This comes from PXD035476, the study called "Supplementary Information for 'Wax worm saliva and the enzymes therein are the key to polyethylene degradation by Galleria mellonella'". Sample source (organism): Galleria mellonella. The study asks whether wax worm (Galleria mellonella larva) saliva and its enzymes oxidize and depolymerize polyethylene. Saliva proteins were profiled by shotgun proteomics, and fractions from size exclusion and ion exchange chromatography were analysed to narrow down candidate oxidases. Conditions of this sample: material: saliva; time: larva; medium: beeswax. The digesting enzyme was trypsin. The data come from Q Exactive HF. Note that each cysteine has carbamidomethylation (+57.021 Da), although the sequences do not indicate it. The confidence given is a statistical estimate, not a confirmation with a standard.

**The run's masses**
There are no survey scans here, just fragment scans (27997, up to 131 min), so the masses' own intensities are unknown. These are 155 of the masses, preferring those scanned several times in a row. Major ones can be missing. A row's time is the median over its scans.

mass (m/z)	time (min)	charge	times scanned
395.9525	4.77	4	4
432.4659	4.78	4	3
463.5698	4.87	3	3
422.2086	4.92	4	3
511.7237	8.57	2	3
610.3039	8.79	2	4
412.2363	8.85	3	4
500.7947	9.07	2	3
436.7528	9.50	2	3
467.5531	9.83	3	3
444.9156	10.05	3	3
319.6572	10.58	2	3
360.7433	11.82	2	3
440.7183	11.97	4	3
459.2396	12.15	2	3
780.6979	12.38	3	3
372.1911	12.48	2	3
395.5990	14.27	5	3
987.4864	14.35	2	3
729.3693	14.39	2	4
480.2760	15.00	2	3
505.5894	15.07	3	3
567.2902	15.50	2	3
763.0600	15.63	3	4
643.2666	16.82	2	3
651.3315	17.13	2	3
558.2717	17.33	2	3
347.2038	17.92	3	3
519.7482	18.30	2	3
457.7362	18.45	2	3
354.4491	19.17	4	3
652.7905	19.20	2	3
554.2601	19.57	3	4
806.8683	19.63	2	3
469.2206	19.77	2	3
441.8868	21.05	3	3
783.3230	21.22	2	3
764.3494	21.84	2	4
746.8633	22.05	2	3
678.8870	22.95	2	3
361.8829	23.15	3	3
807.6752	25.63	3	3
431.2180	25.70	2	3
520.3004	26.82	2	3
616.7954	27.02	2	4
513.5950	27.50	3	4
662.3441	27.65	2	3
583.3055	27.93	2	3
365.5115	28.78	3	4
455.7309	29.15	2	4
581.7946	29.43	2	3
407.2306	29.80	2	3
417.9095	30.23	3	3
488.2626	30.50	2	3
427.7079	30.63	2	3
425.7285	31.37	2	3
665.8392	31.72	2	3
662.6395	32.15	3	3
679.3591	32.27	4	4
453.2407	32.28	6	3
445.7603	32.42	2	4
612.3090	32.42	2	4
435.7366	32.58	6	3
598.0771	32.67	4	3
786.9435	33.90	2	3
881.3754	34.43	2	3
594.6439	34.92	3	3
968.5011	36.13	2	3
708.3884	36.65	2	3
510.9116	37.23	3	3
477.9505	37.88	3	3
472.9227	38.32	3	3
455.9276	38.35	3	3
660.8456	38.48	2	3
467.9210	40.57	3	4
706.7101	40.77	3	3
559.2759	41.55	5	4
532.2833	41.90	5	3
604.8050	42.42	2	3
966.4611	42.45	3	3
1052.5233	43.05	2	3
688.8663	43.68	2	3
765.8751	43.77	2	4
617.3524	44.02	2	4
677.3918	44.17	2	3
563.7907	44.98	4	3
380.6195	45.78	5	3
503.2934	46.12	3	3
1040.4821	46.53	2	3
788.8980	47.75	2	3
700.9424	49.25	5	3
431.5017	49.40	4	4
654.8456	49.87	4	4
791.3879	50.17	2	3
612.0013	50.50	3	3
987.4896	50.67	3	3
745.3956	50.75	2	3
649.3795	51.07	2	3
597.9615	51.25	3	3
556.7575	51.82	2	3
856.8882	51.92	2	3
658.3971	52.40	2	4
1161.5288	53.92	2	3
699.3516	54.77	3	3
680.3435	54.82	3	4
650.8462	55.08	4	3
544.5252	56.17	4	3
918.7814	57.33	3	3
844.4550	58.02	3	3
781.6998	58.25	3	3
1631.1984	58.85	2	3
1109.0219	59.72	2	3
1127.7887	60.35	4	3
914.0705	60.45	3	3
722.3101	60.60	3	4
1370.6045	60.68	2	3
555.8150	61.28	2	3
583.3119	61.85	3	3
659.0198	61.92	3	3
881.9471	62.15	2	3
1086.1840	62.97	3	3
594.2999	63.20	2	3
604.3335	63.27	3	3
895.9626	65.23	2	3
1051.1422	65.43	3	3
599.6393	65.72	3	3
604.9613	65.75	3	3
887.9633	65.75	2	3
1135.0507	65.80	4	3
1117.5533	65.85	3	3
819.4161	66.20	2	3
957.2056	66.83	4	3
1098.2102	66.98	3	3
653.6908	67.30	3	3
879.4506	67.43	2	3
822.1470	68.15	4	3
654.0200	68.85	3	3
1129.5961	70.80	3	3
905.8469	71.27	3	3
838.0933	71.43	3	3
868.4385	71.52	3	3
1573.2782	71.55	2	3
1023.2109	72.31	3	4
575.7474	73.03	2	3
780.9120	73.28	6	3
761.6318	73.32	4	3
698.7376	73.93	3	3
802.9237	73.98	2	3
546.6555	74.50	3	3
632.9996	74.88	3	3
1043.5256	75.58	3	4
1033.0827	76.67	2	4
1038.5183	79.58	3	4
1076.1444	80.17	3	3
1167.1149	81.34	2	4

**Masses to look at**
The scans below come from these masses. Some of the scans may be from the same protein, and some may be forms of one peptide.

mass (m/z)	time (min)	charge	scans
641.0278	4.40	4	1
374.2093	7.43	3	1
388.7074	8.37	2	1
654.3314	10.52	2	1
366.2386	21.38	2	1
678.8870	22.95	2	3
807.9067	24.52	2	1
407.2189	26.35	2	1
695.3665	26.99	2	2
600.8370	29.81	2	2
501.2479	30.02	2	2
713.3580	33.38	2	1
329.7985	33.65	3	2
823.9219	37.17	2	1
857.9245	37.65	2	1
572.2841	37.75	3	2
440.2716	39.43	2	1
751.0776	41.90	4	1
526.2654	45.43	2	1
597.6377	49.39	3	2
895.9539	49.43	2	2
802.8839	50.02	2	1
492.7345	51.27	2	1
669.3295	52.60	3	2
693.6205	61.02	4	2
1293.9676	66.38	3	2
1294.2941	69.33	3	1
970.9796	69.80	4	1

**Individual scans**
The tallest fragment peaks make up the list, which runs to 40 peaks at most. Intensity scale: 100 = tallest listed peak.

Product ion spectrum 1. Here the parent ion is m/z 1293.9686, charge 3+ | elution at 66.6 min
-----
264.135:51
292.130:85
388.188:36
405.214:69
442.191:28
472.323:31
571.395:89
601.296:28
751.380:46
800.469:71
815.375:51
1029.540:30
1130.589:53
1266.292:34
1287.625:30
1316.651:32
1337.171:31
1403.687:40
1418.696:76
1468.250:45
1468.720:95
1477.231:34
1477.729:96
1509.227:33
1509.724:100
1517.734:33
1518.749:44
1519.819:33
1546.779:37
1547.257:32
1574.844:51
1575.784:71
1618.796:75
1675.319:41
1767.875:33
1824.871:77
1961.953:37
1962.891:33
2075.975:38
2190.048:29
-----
Matched peaks: {"y4": 472.323, "y5 +V": 571.395, "y7 +ND": 800.469, "y9 +ND": 1029.540, "y10 +T": 1130.589, "y11 +W": 1316.651, "y12 +S": 1403.687, "y13 +N": 1517.734, "y16 +GSY": 1824.871, "y17 +H": 1961.953, "y18 +N": 2075.975, "y24^2+": 1337.171, "y25^2+ +Y": 1418.696, "y26^2+ +V": 1468.250, "y31^2+": 1675.319, "y33^2+ +NA": 1767.875, "y27-NH3^2+": 1509.227, "b5-NH3": 442.191, "parent-H2O^3+": 1287.625, "y27-NH3^2+ M+1": 1509.724, "y13 M+1": 1518.749}
Best candidate: VGSTNANSGGVVYNVASIINHGSYNSWTNDNDVAILR with an M+1 precursor (confidence 90%)
Source protein: trypsin (LOC113518463, Q961Y0)

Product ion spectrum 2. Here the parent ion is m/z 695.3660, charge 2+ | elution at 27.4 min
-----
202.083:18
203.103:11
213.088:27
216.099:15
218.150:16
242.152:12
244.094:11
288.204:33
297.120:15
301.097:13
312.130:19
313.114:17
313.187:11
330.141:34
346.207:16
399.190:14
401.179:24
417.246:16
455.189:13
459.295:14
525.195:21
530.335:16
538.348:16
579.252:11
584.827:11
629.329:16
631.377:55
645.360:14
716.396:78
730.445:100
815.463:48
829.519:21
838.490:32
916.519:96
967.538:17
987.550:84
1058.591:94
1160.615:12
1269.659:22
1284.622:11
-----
Matched peaks: {"y2 +LR": 288.204, "y3 +E": 417.246, "y5 +VE": 645.360, "y6 +A": 716.396, "y7 +V": 815.463, "y8 +T": 916.519, "y9 +A": 987.550, "y10 +A": 1058.591, "b2 +NS": 202.083, "b3 +Q": 330.141, "b4 +A": 401.179, "y11-H2O^2+": 584.827, "b3-H2O": 312.130, "b3-NH3": 313.114, "b5-NH3": 455.189, "internal SQ": 216.099}
Best candidate: NSQAATVAVEELR with an M+2 precursor (confidence 99%)
Source protein: Lamin-C-like (LOC113518176, A0ABM3N5Z7)

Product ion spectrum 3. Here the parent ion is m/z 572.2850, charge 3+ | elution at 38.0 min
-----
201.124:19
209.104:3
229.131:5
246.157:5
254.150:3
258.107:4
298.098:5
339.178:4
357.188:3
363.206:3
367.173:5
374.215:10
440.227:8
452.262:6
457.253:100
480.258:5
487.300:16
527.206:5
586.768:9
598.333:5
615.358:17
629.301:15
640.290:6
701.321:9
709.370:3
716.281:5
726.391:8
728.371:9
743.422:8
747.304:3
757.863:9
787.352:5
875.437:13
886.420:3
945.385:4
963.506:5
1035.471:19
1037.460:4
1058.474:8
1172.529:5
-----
Matched peaks: {"y4": 457.253, "y4^2+": 229.131, "y6 +GD": 629.301, "y7 +V": 728.371, "y8 +F": 875.437, "y9 +C": 1035.471, "y10 +H": 1172.529, "y10^2+": 586.768, "y13^2+ +SAA": 701.321, "y14^2+ +L": 757.863, "b2 +SI": 201.124, "y4-NH3": 440.227, "internal AH": 209.104, "internal HC": 298.098, "internal SAAH": 367.173}
Best candidate: SILSAAHCFVGDPANR (confidence 99%)
Source protein: trypsin (LOC113518463, Q961Y0)

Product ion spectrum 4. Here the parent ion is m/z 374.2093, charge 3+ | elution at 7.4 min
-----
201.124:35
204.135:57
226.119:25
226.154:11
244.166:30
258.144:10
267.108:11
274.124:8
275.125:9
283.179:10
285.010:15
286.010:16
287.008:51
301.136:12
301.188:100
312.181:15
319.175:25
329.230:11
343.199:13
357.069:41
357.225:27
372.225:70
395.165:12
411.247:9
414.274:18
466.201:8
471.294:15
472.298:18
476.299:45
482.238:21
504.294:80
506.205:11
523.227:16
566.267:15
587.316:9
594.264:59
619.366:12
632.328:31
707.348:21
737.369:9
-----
Matched peaks: {"y2 +GK": 204.135, "y3 +P": 301.188, "y4 +L": 414.274, "b4": 466.201, "b5 +G": 523.227, "b6 +A": 594.264, "b7 +I": 707.348, "y3-H2O": 283.179, "b5-NH3": 506.205, "a6": 566.267}
Best candidate: AQHEGAILPGK (confidence 90%)

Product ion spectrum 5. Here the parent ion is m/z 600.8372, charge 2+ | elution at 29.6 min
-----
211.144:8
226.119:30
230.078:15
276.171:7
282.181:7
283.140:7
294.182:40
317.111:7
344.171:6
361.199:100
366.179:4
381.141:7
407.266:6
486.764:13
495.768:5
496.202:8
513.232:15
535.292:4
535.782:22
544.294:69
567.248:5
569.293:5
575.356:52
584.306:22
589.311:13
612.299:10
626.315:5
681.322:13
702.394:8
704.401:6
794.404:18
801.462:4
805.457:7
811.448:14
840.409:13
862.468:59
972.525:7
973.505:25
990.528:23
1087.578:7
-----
Matched peaks: {"y2 +FK": 294.182, "y3 +I": 407.266, "y5 +PA": 575.356, "y6 +E": 704.401, "y8 +GT": 862.468, "y9 +Q": 990.528, "y9^2+": 495.768, "y10 +P": 1087.578, "y10^2+": 544.294, "b2 +IP": 211.144, "b6": 626.315, "b8 +PA": 794.404, "y2-H2O": 276.171, "y9-H2O": 972.525, "y9-NH3": 973.505, "y9-H2O^2+": 486.764, "y10-H2O^2+": 535.292, "y10-NH3^2+": 535.782, "internal PQ": 226.119, "internal PAI": 282.181, "internal PQG": 283.140, "internal PQGTE": 513.232}
Best candidate: IPQGTEPAIFK (confidence 99%)
Source protein: Gelsolin-like (LOC116413049, A0ABM3M9H5)

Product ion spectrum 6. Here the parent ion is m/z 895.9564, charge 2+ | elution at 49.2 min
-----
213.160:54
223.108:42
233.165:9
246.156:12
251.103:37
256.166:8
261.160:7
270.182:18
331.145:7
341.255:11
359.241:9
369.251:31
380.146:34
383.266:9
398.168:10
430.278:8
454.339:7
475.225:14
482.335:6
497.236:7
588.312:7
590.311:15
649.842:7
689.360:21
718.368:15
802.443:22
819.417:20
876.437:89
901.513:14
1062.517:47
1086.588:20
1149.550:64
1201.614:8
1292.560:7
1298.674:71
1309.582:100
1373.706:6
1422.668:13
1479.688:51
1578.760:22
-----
Matched peaks: {"y2 +AR": 246.156, "y3 +L": 359.241, "y4 +A": 430.278, "y5 +C": 590.311, "y6 +Q": 718.368, "y7 +T": 819.417, "y8 +G": 876.437, "y9 +W": 1062.517, "y10 +S": 1149.550, "y11 +C": 1309.582, "y12 +I": 1422.668, "y13 +G": 1479.688, "y14 +V": 1578.760, "b2 +IV": 213.160, "b4 +VG": 369.251, "b5 +I": 482.335, "b11": 1201.614, "y11-NH3": 1292.560, "a4": 341.255, "a5": 454.339, "internal VVG": 256.166, "internal VGI": 270.182, "internal GIC": 331.145}
Best candidate: IVVGICSWGTQCALAR (confidence 99%)
Source protein: trypsin (LOC113518463, Q961Y0)

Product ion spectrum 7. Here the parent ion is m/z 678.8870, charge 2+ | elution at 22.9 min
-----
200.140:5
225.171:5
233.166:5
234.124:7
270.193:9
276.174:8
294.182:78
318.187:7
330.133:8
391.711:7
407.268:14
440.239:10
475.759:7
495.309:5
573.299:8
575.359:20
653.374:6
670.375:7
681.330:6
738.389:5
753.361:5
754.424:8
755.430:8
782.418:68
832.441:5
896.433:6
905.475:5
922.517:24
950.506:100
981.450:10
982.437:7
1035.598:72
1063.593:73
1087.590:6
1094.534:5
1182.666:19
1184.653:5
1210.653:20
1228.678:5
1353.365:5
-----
Compared with scan 5, the neutral mass is about 156.10 Da heavier. Recurring here: scan 5's y2, y3, y5 and y10. Shifted by that mass: that scan's b6 to 782.418 (b7 here), b8 to 950.506 (b9 here).
Matched peaks: {"y2 +FK": 294.182, "y3 +I": 407.268, "y5 +PA": 575.359, "y10": 1087.590, "b2 +RI": 270.193, "b4 +PQ": 495.309, "b6 +GT": 653.374, "b7 +E": 782.418, "b7^2+": 391.711, "b8^2+ +P": 440.239, "b9 +A": 950.506, "b9^2+": 475.759, "b10 +I": 1063.593, "b11 +F": 1210.653, "y2-H2O": 276.174, "y11-H2O": 1182.666, "b6-H2O^2+": 318.187, "a7": 754.424, "a9": 922.517, "a10": 1035.598, "parent-NH3^2+": 670.375}
Best candidate: RIPQGTEPAIFK (confidence 99%)
Source protein: Gelsolin-like (LOC116413049, A0ABM3M9H5)

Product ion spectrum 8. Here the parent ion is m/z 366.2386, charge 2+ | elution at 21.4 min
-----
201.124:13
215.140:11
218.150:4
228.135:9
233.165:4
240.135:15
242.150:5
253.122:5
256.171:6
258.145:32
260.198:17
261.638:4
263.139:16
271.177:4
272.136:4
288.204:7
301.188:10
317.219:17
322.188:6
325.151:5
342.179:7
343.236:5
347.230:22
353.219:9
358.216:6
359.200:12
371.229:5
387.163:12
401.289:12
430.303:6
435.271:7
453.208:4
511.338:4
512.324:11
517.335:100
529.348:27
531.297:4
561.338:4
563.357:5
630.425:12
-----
Matched peaks: {"y2 +LK": 260.198, "y3 +S": 347.230, "y5 +GI": 517.335, "y6 +I": 630.425, "b2 +TI": 215.140, "internal GIS-H2O": 240.135, "internal GIS": 258.145, "internal IGIS": 371.229}
Best candidate: TIGISLK (confidence 50%); TLSIGLK (confidence 10%)

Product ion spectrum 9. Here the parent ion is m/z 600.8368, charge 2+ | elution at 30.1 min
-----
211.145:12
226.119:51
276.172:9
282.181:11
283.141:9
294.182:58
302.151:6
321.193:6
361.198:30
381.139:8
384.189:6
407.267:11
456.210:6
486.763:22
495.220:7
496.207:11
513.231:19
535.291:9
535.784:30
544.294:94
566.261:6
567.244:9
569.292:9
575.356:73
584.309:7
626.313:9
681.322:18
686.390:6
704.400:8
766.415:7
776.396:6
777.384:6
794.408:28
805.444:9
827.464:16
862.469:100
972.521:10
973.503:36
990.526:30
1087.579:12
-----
Same precursor as scan 5. The peaks in common include scan 5's y2, y3, y5, y6, y8, y9, y10 and y10^2+.
Matched peaks: {"y2 +FK": 294.182, "y3 +I": 407.267, "y5 +PA": 575.356, "y6 +E": 704.400, "y7 +T": 805.444, "y8 +G": 862.469, "y9 +Q": 990.526, "y10 +P": 1087.579, "y10^2+": 544.294, "b2 +IP": 211.145, "b6": 626.313, "b8 +PA": 794.408, "y2-H2O": 276.172, "y6-H2O": 686.390, "y9-H2O": 972.521, "y9-NH3": 973.503, "y9-H2O^2+": 486.763, "y10-H2O^2+": 535.291, "y10-NH3^2+": 535.784, "b3-H2O": 321.193, "b8-H2O": 776.396, "b8-NH3": 777.384, "a8": 766.415, "internal PQ": 226.119, "internal PAI": 282.181, "internal PQG": 283.141, "internal PQGT": 384.189, "internal PQGTE": 513.231}
Best candidate: IPQGTEPAIFK (confidence 99%)
Source protein: Gelsolin-like (LOC116413049, A0ABM3M9H5)

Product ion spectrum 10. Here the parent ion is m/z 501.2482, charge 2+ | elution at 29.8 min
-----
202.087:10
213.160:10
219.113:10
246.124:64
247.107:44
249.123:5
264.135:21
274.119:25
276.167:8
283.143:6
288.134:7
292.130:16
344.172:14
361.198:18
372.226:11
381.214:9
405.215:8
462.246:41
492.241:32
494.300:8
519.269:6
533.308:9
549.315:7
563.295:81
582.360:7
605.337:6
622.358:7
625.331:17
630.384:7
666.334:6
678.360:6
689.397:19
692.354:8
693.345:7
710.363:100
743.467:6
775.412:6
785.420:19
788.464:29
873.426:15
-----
Matched peaks: {"y2 +WR": 361.198, "y3 +T": 462.246, "y4 +T": 563.295, "y5 +F": 710.363, "y6 +Y": 873.426, "b2 +QY": 292.130, "y2-NH3": 344.172, "y5-H2O": 692.354, "b2-H2O": 274.119, "a2": 264.135, "parent-H2O^2+": 492.241, "internal FT": 249.123, "internal TW": 288.134}
Best candidate: QYFTTWR (confidence 99%)
Source protein: Gelsolin-like (LOC116413049, A0ABM3M9H5)

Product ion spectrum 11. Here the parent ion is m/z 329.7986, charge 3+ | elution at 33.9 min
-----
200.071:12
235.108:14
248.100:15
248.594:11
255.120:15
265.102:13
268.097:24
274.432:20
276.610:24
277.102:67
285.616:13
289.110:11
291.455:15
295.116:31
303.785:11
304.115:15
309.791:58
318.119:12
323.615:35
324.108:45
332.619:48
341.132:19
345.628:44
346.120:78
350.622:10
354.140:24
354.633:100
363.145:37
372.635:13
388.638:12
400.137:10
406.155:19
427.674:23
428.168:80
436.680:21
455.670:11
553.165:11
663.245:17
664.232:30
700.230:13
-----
Matched peaks: -
Best candidate: unassigned

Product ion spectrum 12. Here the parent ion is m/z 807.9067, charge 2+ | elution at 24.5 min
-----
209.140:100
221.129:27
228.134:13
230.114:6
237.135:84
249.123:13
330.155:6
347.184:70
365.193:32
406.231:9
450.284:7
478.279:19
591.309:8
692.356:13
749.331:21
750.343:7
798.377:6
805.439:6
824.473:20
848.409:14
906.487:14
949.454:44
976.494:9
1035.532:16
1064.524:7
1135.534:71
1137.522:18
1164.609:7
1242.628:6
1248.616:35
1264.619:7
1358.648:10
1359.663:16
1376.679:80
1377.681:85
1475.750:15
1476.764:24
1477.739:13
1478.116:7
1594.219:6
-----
Matched peaks: {"y6": 749.331, "y7 +V": 848.409, "y8 +T": 949.454, "y9 +W": 1135.534, "y10 +I": 1248.616, "y11 +Q": 1376.679, "y12 +V": 1475.750, "b2 +HV": 237.135, "b3 +Q": 365.193, "b4 +I": 478.279, "y11-NH3": 1359.663, "b3-H2O": 347.184, "a2": 209.140, "a4": 450.284, "internal VQ": 228.134, "y11 M+1": 1377.681, "y12 M+1": 1476.764}
Best candidate: HVQIWTVNQATCR with an M+2 precursor (confidence 99%)
Source protein: trypsin (LOC113518463, Q961Y0)

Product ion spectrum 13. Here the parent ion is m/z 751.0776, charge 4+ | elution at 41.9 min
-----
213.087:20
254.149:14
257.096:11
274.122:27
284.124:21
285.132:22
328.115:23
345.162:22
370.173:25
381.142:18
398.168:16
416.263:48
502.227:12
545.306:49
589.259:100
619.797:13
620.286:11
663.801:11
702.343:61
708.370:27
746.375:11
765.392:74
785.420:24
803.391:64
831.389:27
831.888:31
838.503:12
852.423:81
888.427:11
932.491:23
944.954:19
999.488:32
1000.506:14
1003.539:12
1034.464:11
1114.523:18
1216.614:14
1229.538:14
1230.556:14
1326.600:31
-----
Matched peaks: -
Best candidate: no confident match

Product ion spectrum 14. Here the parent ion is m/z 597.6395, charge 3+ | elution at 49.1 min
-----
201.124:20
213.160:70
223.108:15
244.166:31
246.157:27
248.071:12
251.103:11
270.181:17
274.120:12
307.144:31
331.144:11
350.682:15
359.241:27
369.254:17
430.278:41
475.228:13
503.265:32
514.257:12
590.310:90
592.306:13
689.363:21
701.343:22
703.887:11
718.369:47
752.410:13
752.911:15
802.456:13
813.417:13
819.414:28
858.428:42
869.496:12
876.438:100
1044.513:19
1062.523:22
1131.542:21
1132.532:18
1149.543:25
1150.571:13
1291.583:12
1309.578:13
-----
Same neutral mass as scan 6, at another charge and at about the same time. Shared peaks include that scan's y4, y5, y6, y7, y8, y9, y10 and y11.
Matched peaks: {"y2 +AR": 246.157, "y3 +L": 359.241, "y4 +A": 430.278, "y5 +C": 590.310, "y6 +Q": 718.369, "y7 +T": 819.414, "y8 +G": 876.438, "y9 +W": 1062.523, "y10 +S": 1149.543, "y11 +C": 1309.578, "b2 +IV": 213.160, "b4 +VG": 369.254, "y6-NH3": 701.343, "y8-H2O": 858.428, "y9-H2O": 1044.513, "y10-H2O": 1131.542, "y10-NH3": 1132.532, "internal CS": 248.071, "internal VGI": 270.181, "internal IC": 274.120, "internal GIC": 331.144}
Best candidate: IVVGICSWGTQCALAR (confidence 99%)
Source protein: trypsin (LOC113518463, Q961Y0)

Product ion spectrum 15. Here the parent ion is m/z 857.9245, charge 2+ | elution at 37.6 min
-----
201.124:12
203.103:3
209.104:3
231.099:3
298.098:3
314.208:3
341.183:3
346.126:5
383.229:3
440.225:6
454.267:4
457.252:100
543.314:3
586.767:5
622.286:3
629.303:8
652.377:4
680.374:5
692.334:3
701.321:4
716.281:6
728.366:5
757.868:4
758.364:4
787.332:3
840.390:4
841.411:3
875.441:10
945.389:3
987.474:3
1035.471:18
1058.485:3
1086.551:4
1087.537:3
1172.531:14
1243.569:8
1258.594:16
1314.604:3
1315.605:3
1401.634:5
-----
The same neutral mass as scan 3, at another charge and at about the same time. Shared peaks include scan 3's y6, y7, y8, y9, y10, y10^2+, y13^2+ and y14^2+.
Matched peaks: {"y4": 457.252, "y6 +GD": 629.303, "y7 +V": 728.366, "y8 +F": 875.441, "y9 +C": 1035.471, "y10 +H": 1172.531, "y10^2+": 586.767, "y11 +A": 1243.569, "y11^2+": 622.286, "y12 +A": 1314.604, "y13 +S": 1401.634, "y13^2+": 701.321, "y14^2+ +L": 757.868, "b2 +SI": 201.124, "b3 +L": 314.208, "b6 +SAA": 543.314, "b7 +H": 680.374, "b9 +CF": 987.474, "b10 +V": 1086.551, "b12 +GD": 1258.594, "y4-NH3": 440.225, "b4-H2O": 383.229, "b5-H2O": 454.267, "a7": 652.377, "internal AH": 209.104, "internal HC": 298.098, "y14^2+ M+1": 758.364, "y12 M+1": 1315.605}
Best candidate: SILSAAHCFVGDPANR (confidence 99%)
Source protein: trypsin (LOC113518463, Q961Y0)

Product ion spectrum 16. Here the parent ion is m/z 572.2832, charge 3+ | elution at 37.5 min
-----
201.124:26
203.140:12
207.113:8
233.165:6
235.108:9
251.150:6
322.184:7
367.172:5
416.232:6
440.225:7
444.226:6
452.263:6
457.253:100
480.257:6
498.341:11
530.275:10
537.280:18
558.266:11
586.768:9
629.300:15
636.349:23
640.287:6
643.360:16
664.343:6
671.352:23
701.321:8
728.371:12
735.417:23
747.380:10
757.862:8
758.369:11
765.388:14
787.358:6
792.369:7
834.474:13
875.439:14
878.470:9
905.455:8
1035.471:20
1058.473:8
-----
Same precursor as scan 3. Shared peaks include that scan's y4, y6, y7, y8, y9, y10^2+, y13^2+ and y14^2+.
Matched peaks: {"y4": 457.253, "y6 +GD": 629.300, "y7 +V": 728.371, "y8 +F": 875.439, "y9 +C": 1035.471, "y10^2+ +H": 586.768, "y13^2+ +SAA": 701.321, "y14^2+ +L": 757.862, "b2 +SI": 201.124, "y4-NH3": 440.225, "internal SAAH": 367.172, "y14^2+ M+1": 758.369}
Best candidate: SILSAAHCFVGDPANR (confidence 99%)
Source protein: trypsin (LOC113518463, Q961Y0)

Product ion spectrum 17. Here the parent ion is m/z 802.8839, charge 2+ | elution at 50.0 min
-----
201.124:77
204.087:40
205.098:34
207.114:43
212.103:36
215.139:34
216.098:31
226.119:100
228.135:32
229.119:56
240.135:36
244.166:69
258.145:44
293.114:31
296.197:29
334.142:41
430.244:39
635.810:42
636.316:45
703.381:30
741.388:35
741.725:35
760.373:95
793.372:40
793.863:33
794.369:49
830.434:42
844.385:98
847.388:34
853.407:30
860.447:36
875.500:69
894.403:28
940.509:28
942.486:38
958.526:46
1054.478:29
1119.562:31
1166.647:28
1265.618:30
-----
Matched peaks: -
Best candidate: none found

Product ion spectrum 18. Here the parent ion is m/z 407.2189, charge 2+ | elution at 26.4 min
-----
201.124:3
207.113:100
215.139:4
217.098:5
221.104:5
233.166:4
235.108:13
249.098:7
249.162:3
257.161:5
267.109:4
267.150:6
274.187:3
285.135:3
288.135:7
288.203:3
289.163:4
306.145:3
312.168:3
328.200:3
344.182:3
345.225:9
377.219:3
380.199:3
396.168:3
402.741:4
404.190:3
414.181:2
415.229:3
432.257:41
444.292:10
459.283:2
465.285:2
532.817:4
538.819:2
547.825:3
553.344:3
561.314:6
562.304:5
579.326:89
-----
Matched peaks: {"y2 +VR": 274.187, "y3 +A": 345.225, "y4 +S": 432.257, "y5 +F": 579.326, "b2 +SF": 235.108, "y2-NH3": 257.161, "y3-NH3": 328.200, "y4-NH3": 415.229, "y5-H2O": 561.314, "y5-NH3": 562.304, "b2-H2O": 217.098, "a2": 207.113, "internal FSA-H2O": 288.135, "internal FSA": 306.145}
Best candidate: SFFSAVR (confidence 85%)
Source protein: Synaptic vesicle membrane protein VAT-1 homolog-like isoform X1 (LOC113521980, A0A6J1X886)

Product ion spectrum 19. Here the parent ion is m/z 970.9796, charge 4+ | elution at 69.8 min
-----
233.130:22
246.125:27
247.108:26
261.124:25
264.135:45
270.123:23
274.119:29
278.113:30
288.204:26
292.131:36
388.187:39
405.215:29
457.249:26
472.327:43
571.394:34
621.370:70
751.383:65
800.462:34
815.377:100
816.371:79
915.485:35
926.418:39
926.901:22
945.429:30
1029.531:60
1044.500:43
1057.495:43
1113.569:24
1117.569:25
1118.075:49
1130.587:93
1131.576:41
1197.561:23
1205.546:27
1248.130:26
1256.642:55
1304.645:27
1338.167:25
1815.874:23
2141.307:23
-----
Matched peaks: {"y2 +LR": 288.204, "y4 +AI": 472.327, "y5 +V": 571.394, "y7 +ND": 800.462, "y8 +D": 915.485, "y9 +N": 1029.531, "y10 +T": 1130.587, "b11": 945.429, "b12 +V": 1044.500, "y10-NH3": 1113.569}
Best candidate: VGSTNAN(+0.98)SGGVVYNVASIINHGSYNSWTNDNDVAILR with an M+1 precursor (confidence 40%); VGSTN(+0.98)ANSGGVVYNVASIINHGSYNSWTNDNDVAILR with an M+1 precursor (confidence 40%); VGSTNANSGGVVYNVASIINHGSYNSWTNDNDVAILR with an M+2 precursor (confidence 5%)
Source protein: trypsin (LOC113518463, Q961Y0)

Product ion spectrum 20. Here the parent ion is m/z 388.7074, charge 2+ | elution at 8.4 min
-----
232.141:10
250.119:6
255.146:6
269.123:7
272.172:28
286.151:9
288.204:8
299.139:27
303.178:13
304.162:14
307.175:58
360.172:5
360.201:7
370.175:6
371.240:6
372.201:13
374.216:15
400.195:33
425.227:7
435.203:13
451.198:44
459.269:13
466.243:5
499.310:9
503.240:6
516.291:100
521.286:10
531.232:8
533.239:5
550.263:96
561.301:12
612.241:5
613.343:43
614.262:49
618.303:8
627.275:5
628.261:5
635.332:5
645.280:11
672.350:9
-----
Matched peaks: {"y3 +NAR": 360.201, "y4 +V": 459.269, "y5 +G": 516.291, "y6 +P": 613.343, "y6^2+": 307.175}
Best candidate: YPGVNAR (confidence 98%)
Source protein: trypsin (LOC113518463, Q961Y0)

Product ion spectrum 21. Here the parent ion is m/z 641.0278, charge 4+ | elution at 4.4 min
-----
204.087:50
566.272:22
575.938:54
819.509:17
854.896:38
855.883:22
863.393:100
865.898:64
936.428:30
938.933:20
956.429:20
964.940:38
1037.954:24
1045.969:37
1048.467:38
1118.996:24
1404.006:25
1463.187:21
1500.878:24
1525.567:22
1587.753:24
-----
Matched peaks: -
Best candidate: unidentified

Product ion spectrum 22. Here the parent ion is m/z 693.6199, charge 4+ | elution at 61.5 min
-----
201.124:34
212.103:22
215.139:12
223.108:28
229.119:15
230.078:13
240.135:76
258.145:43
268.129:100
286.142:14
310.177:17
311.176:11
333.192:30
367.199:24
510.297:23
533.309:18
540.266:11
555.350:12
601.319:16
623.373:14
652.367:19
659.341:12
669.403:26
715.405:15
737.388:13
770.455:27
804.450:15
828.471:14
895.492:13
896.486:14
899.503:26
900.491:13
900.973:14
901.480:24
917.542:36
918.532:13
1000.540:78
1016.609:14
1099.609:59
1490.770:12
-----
Matched peaks: -
Best candidate: unassigned

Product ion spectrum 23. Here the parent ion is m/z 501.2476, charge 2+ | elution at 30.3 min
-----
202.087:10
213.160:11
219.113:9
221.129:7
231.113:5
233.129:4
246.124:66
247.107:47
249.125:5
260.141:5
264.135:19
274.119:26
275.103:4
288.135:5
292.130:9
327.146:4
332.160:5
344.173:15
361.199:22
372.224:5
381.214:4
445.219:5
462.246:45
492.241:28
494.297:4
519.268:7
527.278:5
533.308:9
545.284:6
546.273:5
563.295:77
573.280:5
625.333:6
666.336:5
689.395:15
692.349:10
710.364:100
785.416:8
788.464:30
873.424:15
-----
Same precursor as scan 10. The peaks in common include scan 10's b2, y2, y3, y4, y5 and y6.
Matched peaks: {"y2 +WR": 361.199, "y3 +T": 462.246, "y4 +T": 563.295, "y5 +F": 710.364, "y6 +Y": 873.424, "b2 +QY": 292.130, "y2-NH3": 344.173, "y3-NH3": 445.219, "y4-H2O": 545.284, "y4-NH3": 546.273, "y5-H2O": 692.349, "b2-H2O": 274.119, "b2-NH3": 275.103, "a2": 264.135, "parent-H2O^2+": 492.241, "internal FT-CO": 221.129, "internal FT-H2O": 231.113, "internal FT": 249.125, "internal TW-CO": 260.141, "internal TW": 288.135}
Best candidate: QYFTTWR (confidence 99%)
Source protein: Gelsolin-like (LOC116413049, A0ABM3M9H5)

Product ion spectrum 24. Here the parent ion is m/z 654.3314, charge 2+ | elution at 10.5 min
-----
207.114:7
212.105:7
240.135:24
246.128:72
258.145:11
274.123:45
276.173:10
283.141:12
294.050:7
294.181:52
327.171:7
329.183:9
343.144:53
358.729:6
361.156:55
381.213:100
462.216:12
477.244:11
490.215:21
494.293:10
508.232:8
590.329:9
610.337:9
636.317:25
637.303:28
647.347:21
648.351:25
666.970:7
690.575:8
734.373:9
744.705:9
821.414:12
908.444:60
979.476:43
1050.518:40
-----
Matched peaks: {"y5": 477.244, "y6 +I": 590.329, "y7 +G": 647.347, "y8 +S": 734.373, "y9 +S": 821.414, "y10 +S": 908.444, "y11 +A": 979.476, "y12 +A": 1050.518, "b3 +ASV": 258.145, "b4 +A": 329.183, "b3-H2O": 240.135}
Best candidate: ASVAASSSGIGSTGR (confidence 99%)
Source protein: Lamin-C-like (LOC113518176, A0ABM3N5Z7)

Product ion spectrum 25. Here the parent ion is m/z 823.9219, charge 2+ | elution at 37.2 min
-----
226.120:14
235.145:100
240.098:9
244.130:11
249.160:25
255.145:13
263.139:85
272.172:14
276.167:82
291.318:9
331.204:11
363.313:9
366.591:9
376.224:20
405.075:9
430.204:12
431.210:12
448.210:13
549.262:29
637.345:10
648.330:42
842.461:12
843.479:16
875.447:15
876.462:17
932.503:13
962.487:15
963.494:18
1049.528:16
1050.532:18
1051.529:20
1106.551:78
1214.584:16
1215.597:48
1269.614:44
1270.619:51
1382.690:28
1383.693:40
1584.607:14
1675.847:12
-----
Matched peaks: {"y2 +TR": 276.167, "y4 +GD": 448.210, "y5 +T": 549.262, "y6 +V": 648.330, "y8 +NI": 875.447, "y9 +S": 962.487, "y10 +S": 1049.528, "y11 +G": 1106.551, "y12 +Y": 1269.614, "y13 +L": 1382.690, "b2 +YV": 263.139, "b3 +L": 376.224, "y4-H2O": 430.204, "a2": 235.145, "y9 M+1": 963.494, "y10 M+1": 1050.532, "y10 M+2": 1051.529, "y12 M+1": 1270.619, "y13 M+1": 1383.693}
Best candidate: YVLYGSSNIVTGDTR with an M+2 precursor (confidence 99%)
Source protein: Synaptic vesicle membrane protein VAT-1 homolog-like isoform X1 (LOC113521980, A0A6J1X886)

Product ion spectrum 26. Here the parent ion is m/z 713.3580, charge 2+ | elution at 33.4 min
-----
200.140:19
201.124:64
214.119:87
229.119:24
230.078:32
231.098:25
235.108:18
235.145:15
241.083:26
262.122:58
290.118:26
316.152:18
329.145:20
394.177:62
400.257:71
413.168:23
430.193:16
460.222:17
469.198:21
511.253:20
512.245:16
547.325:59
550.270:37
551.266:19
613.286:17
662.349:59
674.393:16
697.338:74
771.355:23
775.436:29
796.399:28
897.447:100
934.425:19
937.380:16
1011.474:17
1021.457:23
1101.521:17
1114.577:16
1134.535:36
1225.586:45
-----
Matched peaks: {"y3 +CSK": 394.177, "y5 +GV": 550.270, "y6 +F": 697.338, "y7 +V": 796.399, "y8 +T": 897.447, "y11 +DNV": 1225.586, "y11^2+": 613.286, "b2 +TV": 201.124, "b3 +D": 316.152, "b4 +N": 430.193, "b4-NH3": 413.168, "b5-H2O": 511.253, "b5-NH3": 512.245, "internal VDN": 329.145}
Best candidate: TVDNVTVFGVCSK (confidence 99%)
Source protein: Synaptic vesicle membrane protein VAT-1 homolog-like isoform X1 (LOC113521980, A0A6J1X886)

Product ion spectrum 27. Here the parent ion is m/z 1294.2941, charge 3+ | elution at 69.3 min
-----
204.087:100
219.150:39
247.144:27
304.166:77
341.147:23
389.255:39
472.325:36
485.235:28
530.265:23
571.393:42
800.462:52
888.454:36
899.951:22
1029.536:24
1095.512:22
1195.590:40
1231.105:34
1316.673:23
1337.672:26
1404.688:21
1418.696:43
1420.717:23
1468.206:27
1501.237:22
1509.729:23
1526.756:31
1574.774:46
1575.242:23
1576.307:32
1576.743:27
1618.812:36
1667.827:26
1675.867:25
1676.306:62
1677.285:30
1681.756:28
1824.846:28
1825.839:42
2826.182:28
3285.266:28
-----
Matched peaks: {"y4": 472.325, "y5 +V": 571.393, "y7 +ND": 800.462, "y9 +ND": 1029.536, "y11 +WT": 1316.673, "y14 +YN(+0.98)S": 1681.756, "y16 +GS": 1825.839, "y19^2+ +INH": 1095.512, "y21^2+ +SI": 1195.590, "y22^2+ +A": 1231.105, "y24^2+ +NV": 1337.672, "y29^2+": 1575.242, "y30^2+ +S": 1618.812, "b6": 530.265, "y27-NH3^2+": 1509.729}
Best candidate: VGSTNANSGGVVYNVASIINHGSYN(+0.98)SWTNDNDVAILR with an M+1 precursor (confidence 45%); VGSTNAN(+0.98)SGGVVYNVASIINHGSYN(+0.98)SWTNDNDVAILR (confidence 30%); VGSTNAN(+0.98)SGGVVYNVASIIN(+0.98)HGSYNSWTNDNDVAILR (confidence 10%)
Source protein: trypsin (LOC113518463, Q961Y0), if the peptide is right

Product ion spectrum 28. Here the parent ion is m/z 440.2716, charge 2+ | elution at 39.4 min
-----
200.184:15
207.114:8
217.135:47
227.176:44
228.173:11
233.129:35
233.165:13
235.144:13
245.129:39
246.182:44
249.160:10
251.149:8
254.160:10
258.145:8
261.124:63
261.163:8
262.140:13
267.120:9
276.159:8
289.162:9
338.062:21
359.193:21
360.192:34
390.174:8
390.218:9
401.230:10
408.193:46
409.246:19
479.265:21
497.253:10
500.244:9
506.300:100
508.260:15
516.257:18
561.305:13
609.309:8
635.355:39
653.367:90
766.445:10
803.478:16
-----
Matched peaks: {"y2 +VK": 246.182, "y3 +Y": 409.246, "y4 +P": 506.300, "y5 +F": 653.367, "y6 +I": 766.445, "b2 +LI": 227.176, "y2-H2O": 228.173, "internal PYV": 360.192, "internal FPY": 408.193}
Best candidate: LIFPYVK (confidence 99%)
Source protein: Isocitrate dehydrogenase [NADP] (LOC113523108, A0A6J1X9A8)

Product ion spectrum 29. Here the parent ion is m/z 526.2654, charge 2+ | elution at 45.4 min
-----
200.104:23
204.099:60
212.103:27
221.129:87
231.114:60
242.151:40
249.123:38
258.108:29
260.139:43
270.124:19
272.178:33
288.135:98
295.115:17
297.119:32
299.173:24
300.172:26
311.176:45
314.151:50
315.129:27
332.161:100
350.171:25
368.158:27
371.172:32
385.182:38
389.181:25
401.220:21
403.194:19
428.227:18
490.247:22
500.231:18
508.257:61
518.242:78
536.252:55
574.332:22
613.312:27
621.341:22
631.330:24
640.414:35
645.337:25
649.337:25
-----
Matched peaks: {"y2 +NA": 204.099, "y4 +QA": 403.194, "b2 +FT": 249.123, "b3 +T": 350.171, "b4 +W": 536.252, "b5 +I": 649.337, "y3-NH3": 258.108, "y4-H2O": 385.182, "b2-H2O": 231.114, "b3-H2O": 332.161, "b4-H2O": 518.242, "b5-H2O": 631.330, "a2": 221.129, "a4": 508.257, "a5": 621.341, "internal QA": 200.104, "internal IQ": 242.151, "internal TW-CO": 260.139, "internal TW-H2O": 270.124, "internal WI-CO": 272.178, "internal TW": 288.135, "internal WI": 300.172, "internal TTW-H2O": 371.172, "internal TTW": 389.181, "internal TWI": 401.220, "internal WIQ": 428.227}
Best candidate: FTTWIQANA (confidence 99%)
Source protein: trypsin (LOC113518463, Q961Y0)

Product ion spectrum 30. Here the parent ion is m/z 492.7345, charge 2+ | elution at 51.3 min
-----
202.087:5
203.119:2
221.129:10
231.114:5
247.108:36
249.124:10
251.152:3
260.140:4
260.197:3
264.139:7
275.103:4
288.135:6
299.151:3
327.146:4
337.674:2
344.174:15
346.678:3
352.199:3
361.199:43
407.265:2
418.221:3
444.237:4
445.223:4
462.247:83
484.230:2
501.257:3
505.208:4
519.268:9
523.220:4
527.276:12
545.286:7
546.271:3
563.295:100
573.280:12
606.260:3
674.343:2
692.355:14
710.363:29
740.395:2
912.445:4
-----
Against scan 23, this peptide measures about 17.03 Da lighter. Recurring here: that scan's y2, y3, y4 and y5. Moved by the same mass: scan 23's b2 to 275.103.
Matched peaks: {"y2 +WR": 361.199, "y3 +T": 462.247, "y4 +T": 563.295, "y5 +F": 710.363, "b2 +(-17.03)-QY": 275.103, "b4 +FT": 523.220, "y2-NH3": 344.174, "y3-H2O": 444.237, "y3-NH3": 445.223, "y4-H2O": 545.286, "y4-NH3": 546.271, "y5-H2O": 692.355, "y5-H2O^2+": 346.678, "b4-H2O": 505.208, "b5-H2O": 606.260, "a2": 247.108, "internal FT-CO": 221.129, "internal FT-H2O": 231.114, "internal FT": 249.124, "internal TW-CO": 260.140, "internal TW": 288.135}
Best candidate: (-17.03)-QYFTTWR (confidence 99%)
Source protein: Gelsolin-like (LOC116413049, A0ABM3M9H5)

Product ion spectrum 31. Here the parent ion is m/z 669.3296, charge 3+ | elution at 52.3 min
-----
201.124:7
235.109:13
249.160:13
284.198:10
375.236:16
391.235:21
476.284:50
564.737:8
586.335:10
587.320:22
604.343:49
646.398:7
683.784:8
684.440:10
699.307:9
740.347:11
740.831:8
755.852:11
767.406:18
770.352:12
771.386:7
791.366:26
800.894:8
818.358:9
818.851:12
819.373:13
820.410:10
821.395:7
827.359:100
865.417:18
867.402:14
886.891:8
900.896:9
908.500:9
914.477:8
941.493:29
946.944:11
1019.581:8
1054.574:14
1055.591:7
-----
Matched peaks: -
Best candidate: no reliable match

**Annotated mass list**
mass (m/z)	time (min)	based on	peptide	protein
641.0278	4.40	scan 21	unknown	-
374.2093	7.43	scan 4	AQHEGAILPGK	-
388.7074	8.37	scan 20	YPGVNAR	trypsin (Q961Y0)
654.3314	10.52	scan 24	ASVAASSSGIGSTGR	Lamin-C-like (A0ABM3N5Z7)
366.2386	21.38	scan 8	TIGISLK (uncertain)	-
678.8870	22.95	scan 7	RIPQGTEPAIFK	Gelsolin-like (A0ABM3M9H5)
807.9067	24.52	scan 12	HVQIWTVNQATCR with an M+2 precursor	trypsin (Q961Y0)
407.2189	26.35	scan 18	SFFSAVR	Synaptic vesicle membrane protein VAT-1 homolog-like isoform X1 (A0A6J1X886)
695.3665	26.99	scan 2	NSQAATVAVEELR with an M+2 precursor	Lamin-C-like (A0ABM3N5Z7)
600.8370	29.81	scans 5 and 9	IPQGTEPAIFK	Gelsolin-like (A0ABM3M9H5)
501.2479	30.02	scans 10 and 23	QYFTTWR	Gelsolin-like (A0ABM3M9H5)
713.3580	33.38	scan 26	TVDNVTVFGVCSK	Synaptic vesicle membrane protein VAT-1 homolog-like isoform X1 (A0A6J1X886)
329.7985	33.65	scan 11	unknown	-
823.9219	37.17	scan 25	YVLYGSSNIVTGDTR with an M+2 precursor	Synaptic vesicle membrane protein VAT-1 homolog-like isoform X1 (A0A6J1X886)
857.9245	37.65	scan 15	SILSAAHCFVGDPANR	trypsin (Q961Y0)
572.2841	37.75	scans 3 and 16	SILSAAHCFVGDPANR	trypsin (Q961Y0)
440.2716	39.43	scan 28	LIFPYVK	Isocitrate dehydrogenase [NADP] (A0A6J1X9A8)
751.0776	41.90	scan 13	unknown	-
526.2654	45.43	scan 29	FTTWIQANA	trypsin (Q961Y0)
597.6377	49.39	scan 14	IVVGICSWGTQCALAR	trypsin (Q961Y0)
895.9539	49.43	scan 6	IVVGICSWGTQCALAR	trypsin (Q961Y0)
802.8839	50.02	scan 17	unknown	-
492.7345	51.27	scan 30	(-17.03)-QYFTTWR	Gelsolin-like (A0ABM3M9H5)
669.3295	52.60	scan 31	unknown	-
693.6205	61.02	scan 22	unknown	-
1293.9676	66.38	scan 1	VGSTNANSGGVVYNVASIINHGSYNSWTNDNDVAILR with an M+1 precursor	trypsin (Q961Y0)
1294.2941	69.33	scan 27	VGSTNANSGGVVYNVASIINHGSYN(+0.98)SWTNDNDVAILR with an M+1 precursor (only a guess)	trypsin (Q961Y0), if the peptide is right
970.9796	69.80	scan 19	VGSTNAN(+0.98)SGGVVYNVASIINHGSYNSWTNDNDVAILR with an M+1 precursor (uncertain)	trypsin (Q961Y0)

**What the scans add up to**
- Scans 1, 3, 6, 12, 14, 15, 16, 19, 20 and 29: 6 peptides of trypsin (LOC113518463, Q961Y0). These scans cover residues 63-78, 83-119, 168-180, 221-243 and 247-255 of its 255 residues. Scan 27 may belong here too.
- Scans 2 and 24: 2 peptides of Lamin-C-like (LOC113518176, A0ABM3N5Z7). These scans cover residues 306-318 and 425-439 of its 618 residues.
- Scans 5, 7, 9, 10, 23 and 30: 3 peptides of Gelsolin-like (LOC116413049, A0ABM3M9H5). These scans cover residues 376-394 of its 404 residues.
- Scans 18, 25 and 26: 3 peptides of Synaptic vesicle membrane protein VAT-1 homolog-like isoform X1 (LOC113521980, A0A6J1X886). These scans cover residues 209-221 and 281-302 of its 460 residues.